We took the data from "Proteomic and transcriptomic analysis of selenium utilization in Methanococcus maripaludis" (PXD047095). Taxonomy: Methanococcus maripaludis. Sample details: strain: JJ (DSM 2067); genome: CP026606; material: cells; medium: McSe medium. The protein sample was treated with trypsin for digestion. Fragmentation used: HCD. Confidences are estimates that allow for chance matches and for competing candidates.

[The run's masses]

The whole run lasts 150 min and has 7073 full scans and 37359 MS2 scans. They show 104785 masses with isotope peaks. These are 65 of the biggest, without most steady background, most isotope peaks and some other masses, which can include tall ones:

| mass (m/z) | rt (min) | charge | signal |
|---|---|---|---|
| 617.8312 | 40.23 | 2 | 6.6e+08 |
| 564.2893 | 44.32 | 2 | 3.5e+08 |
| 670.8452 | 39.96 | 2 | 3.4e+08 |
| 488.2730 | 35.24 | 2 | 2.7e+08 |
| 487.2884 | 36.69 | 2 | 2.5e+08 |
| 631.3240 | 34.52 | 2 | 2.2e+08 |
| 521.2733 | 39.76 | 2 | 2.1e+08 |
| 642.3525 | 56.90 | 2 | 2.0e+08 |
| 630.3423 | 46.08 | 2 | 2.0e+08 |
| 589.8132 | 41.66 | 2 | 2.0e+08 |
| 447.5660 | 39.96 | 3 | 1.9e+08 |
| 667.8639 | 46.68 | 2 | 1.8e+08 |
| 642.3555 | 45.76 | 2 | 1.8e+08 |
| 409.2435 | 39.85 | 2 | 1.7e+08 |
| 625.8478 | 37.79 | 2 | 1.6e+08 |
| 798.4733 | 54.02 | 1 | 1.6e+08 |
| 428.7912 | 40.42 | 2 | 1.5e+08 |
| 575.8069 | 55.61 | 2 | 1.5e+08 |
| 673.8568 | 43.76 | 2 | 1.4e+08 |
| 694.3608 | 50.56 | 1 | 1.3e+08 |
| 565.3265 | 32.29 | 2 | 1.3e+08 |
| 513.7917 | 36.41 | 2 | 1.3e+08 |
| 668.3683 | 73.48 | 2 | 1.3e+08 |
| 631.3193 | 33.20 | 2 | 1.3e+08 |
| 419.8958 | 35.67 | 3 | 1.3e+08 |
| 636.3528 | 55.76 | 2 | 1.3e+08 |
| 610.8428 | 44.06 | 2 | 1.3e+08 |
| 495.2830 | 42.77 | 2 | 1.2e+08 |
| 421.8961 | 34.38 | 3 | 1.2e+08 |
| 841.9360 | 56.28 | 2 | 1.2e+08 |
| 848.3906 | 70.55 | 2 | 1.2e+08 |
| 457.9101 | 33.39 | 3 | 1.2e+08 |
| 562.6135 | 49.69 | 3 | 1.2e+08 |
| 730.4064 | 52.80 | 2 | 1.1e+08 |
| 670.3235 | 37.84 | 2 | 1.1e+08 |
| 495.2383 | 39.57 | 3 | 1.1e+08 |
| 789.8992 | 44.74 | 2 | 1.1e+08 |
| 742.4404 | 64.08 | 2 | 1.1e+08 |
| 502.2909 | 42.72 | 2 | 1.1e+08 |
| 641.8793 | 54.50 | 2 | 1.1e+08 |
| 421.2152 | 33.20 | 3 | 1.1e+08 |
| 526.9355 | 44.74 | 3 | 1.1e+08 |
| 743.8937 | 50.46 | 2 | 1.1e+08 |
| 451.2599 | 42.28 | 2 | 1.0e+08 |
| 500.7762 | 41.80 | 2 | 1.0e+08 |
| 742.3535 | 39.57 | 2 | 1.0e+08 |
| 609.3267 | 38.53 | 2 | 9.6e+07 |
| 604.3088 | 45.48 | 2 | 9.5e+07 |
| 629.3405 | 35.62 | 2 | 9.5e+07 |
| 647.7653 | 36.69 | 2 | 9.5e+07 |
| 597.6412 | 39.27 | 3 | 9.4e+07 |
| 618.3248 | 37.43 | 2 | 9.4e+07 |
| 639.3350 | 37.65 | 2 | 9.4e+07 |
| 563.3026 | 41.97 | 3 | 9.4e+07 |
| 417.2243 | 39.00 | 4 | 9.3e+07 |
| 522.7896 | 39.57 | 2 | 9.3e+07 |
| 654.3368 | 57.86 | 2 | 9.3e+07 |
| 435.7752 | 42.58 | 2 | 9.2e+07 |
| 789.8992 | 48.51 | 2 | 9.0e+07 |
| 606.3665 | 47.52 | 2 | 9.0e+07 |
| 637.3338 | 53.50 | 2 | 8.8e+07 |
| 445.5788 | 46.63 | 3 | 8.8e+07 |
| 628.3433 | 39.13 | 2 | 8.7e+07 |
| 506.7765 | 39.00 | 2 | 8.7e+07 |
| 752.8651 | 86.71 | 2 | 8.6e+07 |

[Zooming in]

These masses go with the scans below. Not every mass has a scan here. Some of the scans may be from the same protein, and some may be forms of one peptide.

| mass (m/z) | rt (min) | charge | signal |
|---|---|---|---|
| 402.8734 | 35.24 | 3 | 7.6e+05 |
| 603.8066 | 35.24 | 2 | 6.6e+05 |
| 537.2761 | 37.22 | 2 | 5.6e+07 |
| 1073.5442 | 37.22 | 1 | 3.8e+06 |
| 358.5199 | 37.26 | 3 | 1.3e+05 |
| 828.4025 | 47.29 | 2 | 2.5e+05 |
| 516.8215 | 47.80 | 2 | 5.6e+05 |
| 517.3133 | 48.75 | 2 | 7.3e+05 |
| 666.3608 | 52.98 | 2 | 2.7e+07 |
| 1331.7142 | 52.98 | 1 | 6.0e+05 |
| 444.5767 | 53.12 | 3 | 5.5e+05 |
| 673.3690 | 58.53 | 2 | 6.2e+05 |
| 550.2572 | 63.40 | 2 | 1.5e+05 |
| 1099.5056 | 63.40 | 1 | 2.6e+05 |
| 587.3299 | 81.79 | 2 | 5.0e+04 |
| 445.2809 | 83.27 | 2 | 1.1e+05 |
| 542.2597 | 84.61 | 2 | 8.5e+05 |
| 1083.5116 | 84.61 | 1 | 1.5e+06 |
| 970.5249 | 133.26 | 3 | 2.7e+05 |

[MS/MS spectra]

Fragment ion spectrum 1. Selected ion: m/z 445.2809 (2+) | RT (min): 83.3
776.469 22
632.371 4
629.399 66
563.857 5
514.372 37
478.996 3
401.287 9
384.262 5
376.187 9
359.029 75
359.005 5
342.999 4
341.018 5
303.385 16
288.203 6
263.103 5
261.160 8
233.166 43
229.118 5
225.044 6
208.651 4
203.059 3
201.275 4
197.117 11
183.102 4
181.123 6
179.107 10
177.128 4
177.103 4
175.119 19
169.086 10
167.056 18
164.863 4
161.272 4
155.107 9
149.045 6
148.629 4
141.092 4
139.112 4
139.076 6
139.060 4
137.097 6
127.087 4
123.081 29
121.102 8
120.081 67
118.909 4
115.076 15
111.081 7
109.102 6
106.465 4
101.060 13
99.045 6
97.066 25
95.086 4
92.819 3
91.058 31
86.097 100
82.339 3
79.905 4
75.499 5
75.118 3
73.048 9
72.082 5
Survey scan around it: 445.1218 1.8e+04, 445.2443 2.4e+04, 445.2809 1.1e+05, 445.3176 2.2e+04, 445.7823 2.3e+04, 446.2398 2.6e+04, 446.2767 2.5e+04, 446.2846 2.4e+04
Fragment ions: immonium L/I = 86.097, immonium F = 120.081, y(5) = 629.399, a(2) = 233.166, y(4) = 514.372, y(6) = 776.469, y(1) = 175.119, y(3) = 401.287, b(3) = 376.187, b(2) = 261.160, y(2) = 288.203, internal-DL = 229.118, y(3)-17 = 384.262, internal-FD = 263.103
Putative peptide: LFDLLIR
P(correct): 0.99

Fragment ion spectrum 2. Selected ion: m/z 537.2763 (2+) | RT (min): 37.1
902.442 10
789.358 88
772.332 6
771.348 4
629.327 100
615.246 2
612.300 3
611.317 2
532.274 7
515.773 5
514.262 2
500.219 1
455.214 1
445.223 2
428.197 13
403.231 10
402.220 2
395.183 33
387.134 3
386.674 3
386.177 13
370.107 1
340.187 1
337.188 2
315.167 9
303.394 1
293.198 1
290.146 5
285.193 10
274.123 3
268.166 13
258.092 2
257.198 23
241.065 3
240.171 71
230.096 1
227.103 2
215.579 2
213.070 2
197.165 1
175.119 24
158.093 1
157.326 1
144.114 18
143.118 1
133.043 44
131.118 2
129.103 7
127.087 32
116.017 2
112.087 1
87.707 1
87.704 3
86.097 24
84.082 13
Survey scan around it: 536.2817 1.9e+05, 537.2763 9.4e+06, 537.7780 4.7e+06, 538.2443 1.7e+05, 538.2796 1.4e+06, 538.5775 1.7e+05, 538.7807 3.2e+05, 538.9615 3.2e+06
Fragment ions: y(5) = 629.327, y(6) = 789.358, immonium C(cam) = 133.043, y(6)^2+ = 395.183, y(1) = 175.119, immonium L/I = 86.097, a(2) = 257.198, a(1) = 144.114, y(6)-18^2+ = 386.177, b(3)-17 = 428.197, b(2)-17 = 268.166, b(2) = 285.193, y(3) = 403.231, y(7) = 902.442, y(5)^2+ = 315.167, y(4) = 532.274, y(6)-17 = 772.332, y(2) = 290.146, y(6)-18 = 771.348, internal-IC[+57.0215] = 274.123, internal-C[+57.0215]PE = 387.134, y(5)-17 = 612.300, y(4)-18 = 514.262, b(3) = 445.223, internal-PE = 227.103, y(5)-18 = 611.317, internal-C[+57.0215]P = 258.092, internal-IC[+57.0215]PE = 500.219, y(1)-17 = 158.093, internal-PELD = 455.214, internal-PEL = 340.187, immonium R-17 = 112.087, internal-C[+57.0215]P-28 = 230.096
Putative peptide: K[+43.0058]IC[+57.0215]PELDR
P(correct): 0.90

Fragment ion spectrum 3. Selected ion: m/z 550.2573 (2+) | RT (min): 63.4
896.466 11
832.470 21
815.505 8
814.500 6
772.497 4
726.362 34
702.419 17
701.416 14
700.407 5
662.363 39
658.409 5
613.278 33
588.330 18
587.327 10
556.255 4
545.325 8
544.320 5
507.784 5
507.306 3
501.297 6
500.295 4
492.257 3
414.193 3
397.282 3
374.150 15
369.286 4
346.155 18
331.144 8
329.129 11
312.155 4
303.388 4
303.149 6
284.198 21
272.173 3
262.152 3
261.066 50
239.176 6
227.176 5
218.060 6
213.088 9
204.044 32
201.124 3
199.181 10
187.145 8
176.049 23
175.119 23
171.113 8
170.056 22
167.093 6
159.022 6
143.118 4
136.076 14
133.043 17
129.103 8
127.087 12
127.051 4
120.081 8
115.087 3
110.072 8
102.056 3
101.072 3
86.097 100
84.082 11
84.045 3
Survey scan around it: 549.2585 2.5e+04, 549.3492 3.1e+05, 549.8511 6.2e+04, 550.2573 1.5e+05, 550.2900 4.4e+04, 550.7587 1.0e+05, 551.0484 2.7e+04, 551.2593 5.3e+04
Fragment ions: immonium L/I = 86.097, b(2) = 261.066, y(6)-64 = 662.363, y(6) = 726.362, y(5) = 613.278, b(1) = 204.044, a(1) = 176.049, y(1) = 175.119, internal-GII = 284.198, y(8)-64 = 832.470, a(3) = 346.155, immonium C(cam) = 133.043, b(3) = 374.150, y(8) = 896.466, internal-II-28 = 199.181, internal-GI = 171.113, immonium F = 120.081, internal-II = 227.176, internal-GI-28 = 143.118, y(4) = 556.255, y(2) = 262.152, y(4)-64 = 492.257
Putative peptide: [+43.0058]-C[+57.0215]GIIGFM[+15.9949]SR
P(correct): 0.90

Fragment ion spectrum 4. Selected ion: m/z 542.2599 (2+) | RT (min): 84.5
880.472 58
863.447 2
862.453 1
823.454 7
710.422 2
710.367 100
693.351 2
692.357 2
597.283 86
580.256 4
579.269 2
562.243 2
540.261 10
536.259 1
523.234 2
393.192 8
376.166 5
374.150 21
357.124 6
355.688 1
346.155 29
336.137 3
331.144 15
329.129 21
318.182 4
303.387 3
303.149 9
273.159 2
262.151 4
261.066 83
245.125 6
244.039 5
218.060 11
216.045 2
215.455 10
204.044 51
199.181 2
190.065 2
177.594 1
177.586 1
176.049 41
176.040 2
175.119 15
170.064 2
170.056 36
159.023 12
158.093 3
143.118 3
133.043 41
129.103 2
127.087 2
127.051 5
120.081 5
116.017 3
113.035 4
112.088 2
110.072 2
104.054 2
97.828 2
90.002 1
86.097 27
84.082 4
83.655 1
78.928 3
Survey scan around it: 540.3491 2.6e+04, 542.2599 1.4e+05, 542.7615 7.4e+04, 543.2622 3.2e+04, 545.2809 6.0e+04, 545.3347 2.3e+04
Compared with scan 3, this peptide measures about 15.99 Da lighter. Shared peaks include scan 3's b(1), b(2), b(3), y(1) and y(2). Moved by the same mass: scan 3's y(4) to 540.261, y(5) to 597.283, y(6) to 710.367, y(8) to 880.472.
Fragment ions: y(6) = 710.367, y(5) = 597.283, b(2) = 261.066, y(8) = 880.472, b(1) = 204.044, a(1) = 176.049, immonium C(cam) = 133.043, a(3) = 346.155, immonium L/I = 86.097, b(3) = 374.150, y(1) = 175.119, y(4) = 540.261, y(3) = 393.192, y(7) = 823.454, y(2)-17 = 245.125, y(3)-17 = 376.166, immonium F = 120.081, y(2) = 262.151, internal-IGF = 318.182, y(5)-17 = 580.256, y(1)-17 = 158.093, internal-GFM = 336.137, immonium M = 104.054, y(4)-17 = 523.234, immonium R-17 = 112.088, y(6)-18 = 692.357, y(8)-17 = 863.447, y(5)-18 = 579.269, y(6)^2+ = 355.688
Putative peptide: [+43.0058]-C[+57.0215]GIIGFMSR
P(correct): 0.90

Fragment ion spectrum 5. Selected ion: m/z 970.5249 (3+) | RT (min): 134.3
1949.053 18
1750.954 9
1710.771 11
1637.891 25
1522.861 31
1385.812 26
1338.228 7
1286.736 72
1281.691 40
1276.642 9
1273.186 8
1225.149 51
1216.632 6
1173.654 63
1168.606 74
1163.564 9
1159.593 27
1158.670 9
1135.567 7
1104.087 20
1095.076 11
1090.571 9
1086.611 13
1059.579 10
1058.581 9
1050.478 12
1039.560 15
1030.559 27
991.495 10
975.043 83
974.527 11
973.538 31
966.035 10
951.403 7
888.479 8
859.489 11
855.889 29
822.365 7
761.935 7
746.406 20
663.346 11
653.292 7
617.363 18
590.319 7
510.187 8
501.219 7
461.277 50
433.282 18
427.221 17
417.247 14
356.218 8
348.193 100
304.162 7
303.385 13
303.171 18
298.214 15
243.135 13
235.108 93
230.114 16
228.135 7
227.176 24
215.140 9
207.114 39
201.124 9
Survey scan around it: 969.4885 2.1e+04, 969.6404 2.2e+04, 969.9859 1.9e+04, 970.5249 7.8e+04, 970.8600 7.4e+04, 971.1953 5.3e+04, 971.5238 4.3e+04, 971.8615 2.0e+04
Fragment ions: b(3) = 348.193, b(2) = 235.108, y(17)^2+ = 975.043, y(20)^2+ = 1168.606, y(11) = 1286.736, y(10) = 1173.654, y(21)^2+ = 1225.149, b(4) = 461.277, y(22)^2+ = 1281.691, a(2) = 207.114, y(13) = 1522.861, y(8) = 973.538, b(10) = 1159.593, y(18)-18^2+ = 1030.559, y(12) = 1385.812, y(14) = 1637.891, internal-IL = 227.176, y(19)^2+ = 1104.087, y(6) = 746.406, y(5) = 617.363, a(4) = 433.282, internal-PTLD = 427.221, y(18)^2+ = 1039.560, internal-AIL = 298.214, y(3) = 417.247, y(9) = 1086.611, internal-IE = 243.135, internal-PTLDHV = 663.346, y(19)-18^2+ = 1095.076, y(7) = 859.489, y(17)-18^2+ = 966.035, internal-TL = 215.140, internal-LS = 201.124, internal-LIE = 356.218, y(22)-17^2+ = 1273.186, y(13)^2+ = 761.935, y(23)^2+ = 1338.228, internal-LN = 228.135, y(2) = 304.162, internal-IEEE = 501.219, y(21)-17^2+ = 1216.632
Putative peptide: YAILIEEEPTLDHVLSLNIESILER
P(correct): 0.99

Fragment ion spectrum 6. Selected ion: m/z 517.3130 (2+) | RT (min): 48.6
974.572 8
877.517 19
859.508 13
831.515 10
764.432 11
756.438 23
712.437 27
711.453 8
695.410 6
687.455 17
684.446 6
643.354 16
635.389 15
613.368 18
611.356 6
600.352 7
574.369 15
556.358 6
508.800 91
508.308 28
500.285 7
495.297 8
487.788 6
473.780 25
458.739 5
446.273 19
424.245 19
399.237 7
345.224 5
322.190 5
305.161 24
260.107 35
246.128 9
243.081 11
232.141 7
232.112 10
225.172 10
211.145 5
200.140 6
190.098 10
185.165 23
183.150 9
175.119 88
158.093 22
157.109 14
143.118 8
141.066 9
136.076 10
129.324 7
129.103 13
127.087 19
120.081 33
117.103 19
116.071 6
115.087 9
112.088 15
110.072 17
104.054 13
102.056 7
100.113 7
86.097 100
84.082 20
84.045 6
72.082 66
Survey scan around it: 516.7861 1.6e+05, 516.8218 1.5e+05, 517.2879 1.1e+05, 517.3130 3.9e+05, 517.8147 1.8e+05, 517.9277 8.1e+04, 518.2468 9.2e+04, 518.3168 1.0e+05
Fragment ions: immonium L/I = 86.097, prec-17^2+ = 508.800, y(1) = 175.119, immonium V = 72.082, immonium F = 120.081, prec-18^2+ = 508.308, b(6) = 712.437, y(2)-17 = 305.161, y(1)-17 = 158.093, y(7) = 877.517, b(5) = 613.368, immonium R-17 = 112.088, y(5) = 635.389, y(1)-18 = 157.109, b(7) = 859.508, y(6) = 764.432, a(7) = 831.515, b(4) = 500.285, b(3) = 399.237, a(6) = 684.446, b(6)-17 = 695.410, y(2) = 322.190
Putative peptide: RLQ[+0.9840]TIVFR
P(correct): 0.99

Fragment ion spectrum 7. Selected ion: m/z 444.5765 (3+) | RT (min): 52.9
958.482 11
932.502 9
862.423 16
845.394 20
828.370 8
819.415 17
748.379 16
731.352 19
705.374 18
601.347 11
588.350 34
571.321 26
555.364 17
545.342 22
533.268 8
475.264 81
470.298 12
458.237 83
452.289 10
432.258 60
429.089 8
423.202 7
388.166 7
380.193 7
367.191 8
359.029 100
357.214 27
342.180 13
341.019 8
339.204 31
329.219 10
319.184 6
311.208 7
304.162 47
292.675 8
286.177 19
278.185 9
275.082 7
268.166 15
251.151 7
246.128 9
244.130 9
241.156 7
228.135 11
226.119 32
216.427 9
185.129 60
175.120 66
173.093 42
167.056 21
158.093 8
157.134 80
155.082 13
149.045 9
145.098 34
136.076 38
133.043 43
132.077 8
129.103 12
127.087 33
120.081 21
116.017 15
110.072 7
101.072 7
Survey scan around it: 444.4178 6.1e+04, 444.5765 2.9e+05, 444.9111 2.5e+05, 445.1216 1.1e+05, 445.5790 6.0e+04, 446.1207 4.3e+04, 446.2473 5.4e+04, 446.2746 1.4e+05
Fragment ions: y(3)-17 = 458.237, y(3) = 475.264, a(2) = 157.134, y(1) = 175.120, b(2) = 185.129, y(2) = 304.162, immonium C(cam) = 133.043, internal-AT = 173.093, y(4) = 588.350, internal-AT-28 = 145.098, internal-ATA-18 = 226.119, b(4)-18 = 339.204, b(4) = 357.214, y(4)-17 = 571.321, y(6)-17 = 845.394, y(5)-17 = 731.352, b(3) = 286.177, y(5) = 748.379, y(6) = 862.423, b(3)-18 = 268.166, internal-AT-18 = 155.082, b(5) = 470.298, internal-LN = 228.135, y(7)-17 = 958.482, a(4) = 329.219, b(5)-18 = 452.289, internal-ATA = 244.130, y(1)-17 = 158.093, internal-NC[+57.0215] = 275.082, y(6)-17^2+ = 423.202, internal-LNC[+57.0215] = 388.166
Putative peptide: IATALNC[+57.0215]LK[+43.0058]ER
P(correct): 0.90

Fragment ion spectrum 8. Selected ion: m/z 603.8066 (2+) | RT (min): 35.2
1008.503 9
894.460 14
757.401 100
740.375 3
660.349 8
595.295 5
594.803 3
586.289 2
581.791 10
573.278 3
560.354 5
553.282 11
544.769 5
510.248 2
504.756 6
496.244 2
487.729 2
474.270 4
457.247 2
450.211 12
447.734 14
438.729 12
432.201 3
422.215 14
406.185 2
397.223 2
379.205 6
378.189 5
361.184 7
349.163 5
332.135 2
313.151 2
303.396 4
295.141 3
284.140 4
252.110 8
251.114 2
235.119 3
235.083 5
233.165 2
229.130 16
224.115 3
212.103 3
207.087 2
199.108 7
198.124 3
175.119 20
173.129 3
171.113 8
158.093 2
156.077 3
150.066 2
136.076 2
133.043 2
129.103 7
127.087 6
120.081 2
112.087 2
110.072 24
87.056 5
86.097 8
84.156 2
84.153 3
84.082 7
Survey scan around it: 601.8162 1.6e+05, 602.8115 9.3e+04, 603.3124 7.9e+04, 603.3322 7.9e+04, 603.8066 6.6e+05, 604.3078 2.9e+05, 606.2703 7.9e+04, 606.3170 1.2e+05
Fragment ions: y(6) = 757.401, immonium H = 110.072, y(1) = 175.119, y(7)^2+ = 447.734, a(4) = 422.215, y(7) = 894.460, y(7)-18^2+ = 438.729, b(4) = 450.211, y(9)^2+ = 553.282, y(8) = 1008.503, y(5) = 660.349, a(2) = 171.113, immonium L/I = 86.097, internal-NH = 252.110, b(2) = 199.108, y(3) = 361.184, y(8)^2+ = 504.756, y(6)^2+ = 379.205, y(9)-17^2+ = 544.769, immonium N = 87.056, prec-17^2+ = 595.295, internal-PNH = 349.163, y(4) = 474.270, internal-PW = 284.140, b(3)-18 = 295.141, prec-18^2+ = 594.803, internal-HP = 235.119, internal-PN = 212.103, internal-NH-28 = 224.115, b(4)-18 = 432.201, y(6)-17 = 740.375, immonium R-17 = 112.087, y(1)-17 = 158.093, y(8)-17^2+ = 496.244, b(3) = 313.151, internal-PWI = 397.223
Putative peptide: TPNHPWIGER
P(correct): 0.99

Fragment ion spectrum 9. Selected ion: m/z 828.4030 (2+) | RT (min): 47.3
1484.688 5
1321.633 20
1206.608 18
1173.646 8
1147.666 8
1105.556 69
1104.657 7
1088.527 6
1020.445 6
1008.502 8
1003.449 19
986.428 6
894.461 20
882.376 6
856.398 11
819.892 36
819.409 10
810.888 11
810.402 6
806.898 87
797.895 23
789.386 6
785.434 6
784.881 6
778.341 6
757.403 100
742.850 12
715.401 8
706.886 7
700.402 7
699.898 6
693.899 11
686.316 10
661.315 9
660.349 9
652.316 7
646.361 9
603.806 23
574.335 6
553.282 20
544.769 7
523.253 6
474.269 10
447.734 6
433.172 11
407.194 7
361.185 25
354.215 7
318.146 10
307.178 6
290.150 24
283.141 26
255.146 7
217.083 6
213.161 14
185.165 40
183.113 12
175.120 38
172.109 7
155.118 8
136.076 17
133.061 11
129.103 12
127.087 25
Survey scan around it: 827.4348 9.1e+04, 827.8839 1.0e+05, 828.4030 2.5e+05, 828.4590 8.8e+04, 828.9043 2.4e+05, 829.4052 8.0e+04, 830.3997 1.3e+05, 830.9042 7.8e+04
Relative to scan 8, this peptide measures about 449.19 Da heavier. Shared peaks include that scan's y(3), y(4), y(5), y(6), y(7), y(7)^2+, y(8) and y(9)^2+. Moved by the same mass, divided by the ion's charge: scan 8's y(6)^2+ to 603.806 (y(10)^2+ here).
Fragment ions: y(6) = 757.403, y(9) = 1105.556, y(1) = 175.120, prec-17^2+ = 819.892, y(3) = 361.185, y(10)^2+ = 603.806, y(7) = 894.461, y(11) = 1321.633, y(9)^2+ = 553.282, y(10) = 1206.608, immonium Y = 136.076, y(12)^2+ = 742.850, b(3)-17 = 433.172, b(2)-17 = 318.146, y(4) = 474.269, y(5) = 660.349, y(11)^2+ = 661.315, y(8) = 1008.502, y(11)-18^2+ = 652.316, y(9)-17^2+ = 544.769, y(7)^2+ = 447.734, b(7)-17 = 882.376, y(9)-17 = 1088.527, a(2) = 307.178, internal-DT = 217.083, y(12) = 1484.688
Putative peptide: K[+43.0058]YDTPNHPWIGER
P(correct): 0.55
Competing matches: [+43.0058]-KYDTPNHPWIGER [0.35]
The fragments leave the site open.

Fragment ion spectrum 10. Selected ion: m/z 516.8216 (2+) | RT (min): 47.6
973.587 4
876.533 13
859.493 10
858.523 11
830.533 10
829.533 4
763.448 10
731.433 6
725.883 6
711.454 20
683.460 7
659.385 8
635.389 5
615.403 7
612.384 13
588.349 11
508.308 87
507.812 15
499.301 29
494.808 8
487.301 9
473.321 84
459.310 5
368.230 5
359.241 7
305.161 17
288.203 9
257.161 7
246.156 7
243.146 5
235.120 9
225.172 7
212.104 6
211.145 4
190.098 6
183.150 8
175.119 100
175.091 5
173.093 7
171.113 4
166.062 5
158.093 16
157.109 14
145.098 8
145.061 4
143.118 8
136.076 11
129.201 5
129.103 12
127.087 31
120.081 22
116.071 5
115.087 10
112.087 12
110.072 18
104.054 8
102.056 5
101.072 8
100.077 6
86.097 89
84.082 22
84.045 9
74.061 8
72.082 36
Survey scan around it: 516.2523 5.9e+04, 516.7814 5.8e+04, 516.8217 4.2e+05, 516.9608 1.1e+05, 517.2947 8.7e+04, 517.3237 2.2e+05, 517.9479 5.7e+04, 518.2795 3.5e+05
Against scan 6, the neutral mass is about 0.98 Da lighter. Recurring here: scan 6's y(1) and y(5). Shifted by that mass: that scan's b(4) to 499.301, b(5) to 612.384, b(6) to 711.454, b(7) to 858.523, y(6) to 763.448.
Fragment ions: y(1) = 175.119, immonium L/I = 86.097, prec-17^2+ = 508.308, immonium V = 72.082, b(4) = 499.301, immonium F = 120.081, b(6) = 711.454, y(2)-17 = 305.161, y(1)-17 = 158.093, prec-18^2+ = 507.812, y(1)-18 = 157.109, b(5) = 612.384, y(7) = 876.533, immonium R-17 = 112.087, b(7) = 858.523, y(6) = 763.448, a(7) = 830.533, immonium Q-17 = 84.045, immonium T = 74.061, immonium Q = 101.072, a(6) = 683.460, y(5) = 635.389
Putative peptide: RLQTIVFR
P(correct): 0.99

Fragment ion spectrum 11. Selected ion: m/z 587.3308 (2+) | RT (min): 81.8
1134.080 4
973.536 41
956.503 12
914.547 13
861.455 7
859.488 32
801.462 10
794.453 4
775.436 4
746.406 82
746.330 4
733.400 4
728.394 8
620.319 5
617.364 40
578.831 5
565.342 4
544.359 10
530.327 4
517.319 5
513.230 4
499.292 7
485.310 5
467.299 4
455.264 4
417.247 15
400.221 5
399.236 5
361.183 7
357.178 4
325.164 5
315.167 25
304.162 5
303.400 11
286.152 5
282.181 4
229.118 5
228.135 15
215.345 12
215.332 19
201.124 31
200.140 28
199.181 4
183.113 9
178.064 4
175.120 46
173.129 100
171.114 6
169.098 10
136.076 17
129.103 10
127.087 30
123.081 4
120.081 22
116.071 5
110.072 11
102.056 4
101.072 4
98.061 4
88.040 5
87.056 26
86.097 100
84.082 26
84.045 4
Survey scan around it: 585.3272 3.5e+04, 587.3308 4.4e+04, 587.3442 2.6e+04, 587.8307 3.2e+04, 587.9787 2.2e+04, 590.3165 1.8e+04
Compared with scan 5, this peptide measures about 1735.91 Da lighter. Shared peaks include that scan's y(2), y(3), y(5), y(6), y(7) and y(8).
Fragment ions: a(2) = 173.129, immonium L/I = 86.097, y(6) = 746.406, y(1) = 175.120, y(8) = 973.536, y(5) = 617.364, y(7) = 859.488, b(2) = 201.124, internal-LN-28 = 200.140, immonium N = 87.056, b(3) = 315.167, y(3) = 417.247, internal-LN = 228.135, y(8)-17 = 956.503, b(2)-18 = 183.113, y(6)-18 = 728.394, y(2)-18 = 286.152, y(2) = 304.162, y(3)-18 = 399.236, y(3)-17 = 400.221, immonium E = 102.056, y(4) = 530.327, internal-NIE = 357.178, immonium E-18 = 84.045
Putative peptide: SLNIESILER
P(correct): 0.99

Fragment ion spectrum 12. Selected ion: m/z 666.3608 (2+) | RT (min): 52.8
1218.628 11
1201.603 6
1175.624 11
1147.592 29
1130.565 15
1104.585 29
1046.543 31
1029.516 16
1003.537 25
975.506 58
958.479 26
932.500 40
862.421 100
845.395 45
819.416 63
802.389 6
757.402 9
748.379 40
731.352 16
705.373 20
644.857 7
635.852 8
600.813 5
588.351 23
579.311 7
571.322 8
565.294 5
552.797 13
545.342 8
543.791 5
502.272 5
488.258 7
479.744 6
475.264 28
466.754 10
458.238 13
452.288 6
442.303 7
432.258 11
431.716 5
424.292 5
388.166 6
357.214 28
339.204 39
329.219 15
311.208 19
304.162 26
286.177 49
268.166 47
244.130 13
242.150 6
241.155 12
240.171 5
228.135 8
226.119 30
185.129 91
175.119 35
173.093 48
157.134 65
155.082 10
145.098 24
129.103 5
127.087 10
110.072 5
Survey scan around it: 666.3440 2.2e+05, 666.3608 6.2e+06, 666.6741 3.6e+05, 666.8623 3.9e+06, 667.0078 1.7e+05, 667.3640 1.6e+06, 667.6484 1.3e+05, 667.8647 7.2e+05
The same neutral mass as scan 7, in a different charge state and at about the same time. Shared peaks include scan 7's b(3), b(4), y(1), y(2), y(3), y(4), y(5) and y(6).
Fragment ions: y(6) = 862.421, b(2) = 185.129, a(2) = 157.134, y(7) = 975.506, b(3) = 286.177, internal-AT = 173.093, b(3)-18 = 268.166, y(6)-17 = 845.395, y(5) = 748.379, b(4)-18 = 339.204, y(1) = 175.119, y(8) = 1046.543, internal-ATA-18 = 226.119, y(9) = 1147.592, b(4) = 357.214, y(3) = 475.264, y(2) = 304.162, y(7)-17 = 958.479, internal-AT-28 = 145.098, y(4) = 588.351, y(8)-17 = 1029.516, y(5)-17 = 731.352, y(9)-17 = 1130.565, a(4) = 329.219, y(3)-17 = 458.238, internal-ATA = 244.130, y(10) = 1218.628, internal-AT-18 = 155.082, internal-LN = 228.135, y(4)-17 = 571.322, y(7)^2+ = 488.258, y(10)-17 = 1201.603, internal-LNC[+57.0215] = 388.166, y(7)-17^2+ = 479.744, b(5)-18 = 452.288, y(9)-18^2+ = 565.294, y(10)-18^2+ = 600.813, y(6)^2+ = 431.716
Putative peptide: IATALNC[+57.0215]LK[+43.0058]ER
P(correct): 0.90

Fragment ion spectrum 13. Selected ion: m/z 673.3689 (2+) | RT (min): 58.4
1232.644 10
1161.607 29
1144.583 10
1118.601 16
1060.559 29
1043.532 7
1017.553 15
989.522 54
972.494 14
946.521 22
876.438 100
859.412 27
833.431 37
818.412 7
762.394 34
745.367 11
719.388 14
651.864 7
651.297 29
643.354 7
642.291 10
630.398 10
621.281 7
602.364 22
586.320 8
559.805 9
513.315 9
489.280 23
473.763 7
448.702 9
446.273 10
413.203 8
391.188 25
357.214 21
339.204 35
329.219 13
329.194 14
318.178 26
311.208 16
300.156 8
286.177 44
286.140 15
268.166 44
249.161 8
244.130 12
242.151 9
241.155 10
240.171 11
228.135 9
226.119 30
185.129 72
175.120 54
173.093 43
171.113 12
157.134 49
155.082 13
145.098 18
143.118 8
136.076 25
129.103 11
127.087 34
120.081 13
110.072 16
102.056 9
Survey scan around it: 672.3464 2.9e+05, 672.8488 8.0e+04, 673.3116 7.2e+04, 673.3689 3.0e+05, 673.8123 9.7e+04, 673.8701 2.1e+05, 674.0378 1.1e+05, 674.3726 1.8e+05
Fragment ions: y(6) = 876.438, b(2) = 185.129, y(7) = 989.522, y(1) = 175.120, a(2) = 157.134, b(3) = 286.177, b(3)-18 = 268.166, internal-AT = 173.093, b(4)-18 = 339.204, y(5) = 762.394, internal-ATA-18 = 226.119, y(9) = 1161.607, y(8) = 1060.559, y(6)-17 = 859.412, y(3) = 489.280, y(4) = 602.364, b(4) = 357.214, internal-AT-28 = 145.098, y(7)-17 = 972.494, a(4) = 329.219, internal-AT-18 = 155.082, internal-ATA = 244.130, y(5)-17 = 745.367, y(10) = 1232.644, y(9)-17 = 1144.583, internal-LN = 228.135, y(8)-17 = 1043.532
Putative peptide: IATALNC[+57.0215]LKE[+57.0215]R
P(correct): 0.40
Competing matches: IATALNC[+57.0215]LK[+57.0215]ER [0.30]
The fragments leave the site open.

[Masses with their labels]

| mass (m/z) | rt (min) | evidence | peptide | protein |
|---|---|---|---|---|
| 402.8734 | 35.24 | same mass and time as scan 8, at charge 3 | TPNHPWIGER | rps4 |
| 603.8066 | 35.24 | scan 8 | TPNHPWIGER | rps4 |
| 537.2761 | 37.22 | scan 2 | K[+43.0058]IC[+57.0215]PELDR | Glutamate synthase domain-containing protein 1 (A0A7J9P1L1) |
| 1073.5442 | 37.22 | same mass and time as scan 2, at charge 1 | K[+43.0058]IC[+57.0215]PELDR | Glutamate synthase domain-containing protein 1 (A0A7J9P1L1) |
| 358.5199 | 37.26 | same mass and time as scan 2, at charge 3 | K[+43.0058]IC[+57.0215]PELDR | Glutamate synthase domain-containing protein 1 (A0A7J9P1L1) |
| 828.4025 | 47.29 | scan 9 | K[+43.0058]YDTPNHPWIGER (site uncertain) | rps4 |
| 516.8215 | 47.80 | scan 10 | RLQTIVFR | rps4 |
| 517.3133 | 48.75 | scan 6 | RLQ[+0.9840]TIVFR | rps4 |
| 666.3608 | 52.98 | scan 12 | IATALNC[+57.0215]LK[+43.0058]ER | Glutamate synthase domain-containing protein 1 (A0A7J9P1L1) |
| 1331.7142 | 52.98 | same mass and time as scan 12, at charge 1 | IATALNC[+57.0215]LK[+43.0058]ER | Glutamate synthase domain-containing protein 1 (A0A7J9P1L1) |
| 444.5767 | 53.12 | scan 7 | IATALNC[+57.0215]LK[+43.0058]ER | Glutamate synthase domain-containing protein 1 (A0A7J9P1L1) |
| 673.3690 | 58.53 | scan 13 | IATALNC[+57.0215]LKE[+57.0215]R (only a guess) | Glutamate synthase domain-containing protein 1 (A0A7J9P1L1), if the peptide is right |
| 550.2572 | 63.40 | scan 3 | [+43.0058]-C[+57.0215]GIIGFM[+15.9949]SR | Glutamate synthase domain-containing protein 1 (A0A7J9P1L1) |
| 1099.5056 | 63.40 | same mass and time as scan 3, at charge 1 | [+43.0058]-C[+57.0215]GIIGFM[+15.9949]SR | Glutamate synthase domain-containing protein 1 (A0A7J9P1L1) |
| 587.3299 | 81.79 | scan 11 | SLNIESILER | rps4 |
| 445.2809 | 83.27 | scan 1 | LFDLLIR | Glutamate synthase domain-containing protein 1 (A0A7J9P1L1) |
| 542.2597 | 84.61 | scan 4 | [+43.0058]-C[+57.0215]GIIGFMSR | Glutamate synthase domain-containing protein 1 (A0A7J9P1L1) |
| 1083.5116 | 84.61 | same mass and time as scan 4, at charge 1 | [+43.0058]-C[+57.0215]GIIGFMSR | Glutamate synthase domain-containing protein 1 (A0A7J9P1L1) |
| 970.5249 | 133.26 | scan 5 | YAILIEEEPTLDHVLSLNIESILER | rps4 |

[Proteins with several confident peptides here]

- Scans 1, 2, 3, 4, 7 and 12: 4 peptides of Glutamate synthase domain-containing protein 1 (H0S71_08970, A0A7J9P1L1). These scans cover residues 2-10, 20-30, 229-235 and 338-345 of its 363 residues. Scan 13 may belong here too.
- Scans 5, 6, 8, 9, 10 and 11: 5 peptides of Small ribosomal subunit protein uS4 (rps4, Q6LXN0). These scans cover residues 10-22 and 80-112 of its 178 residues.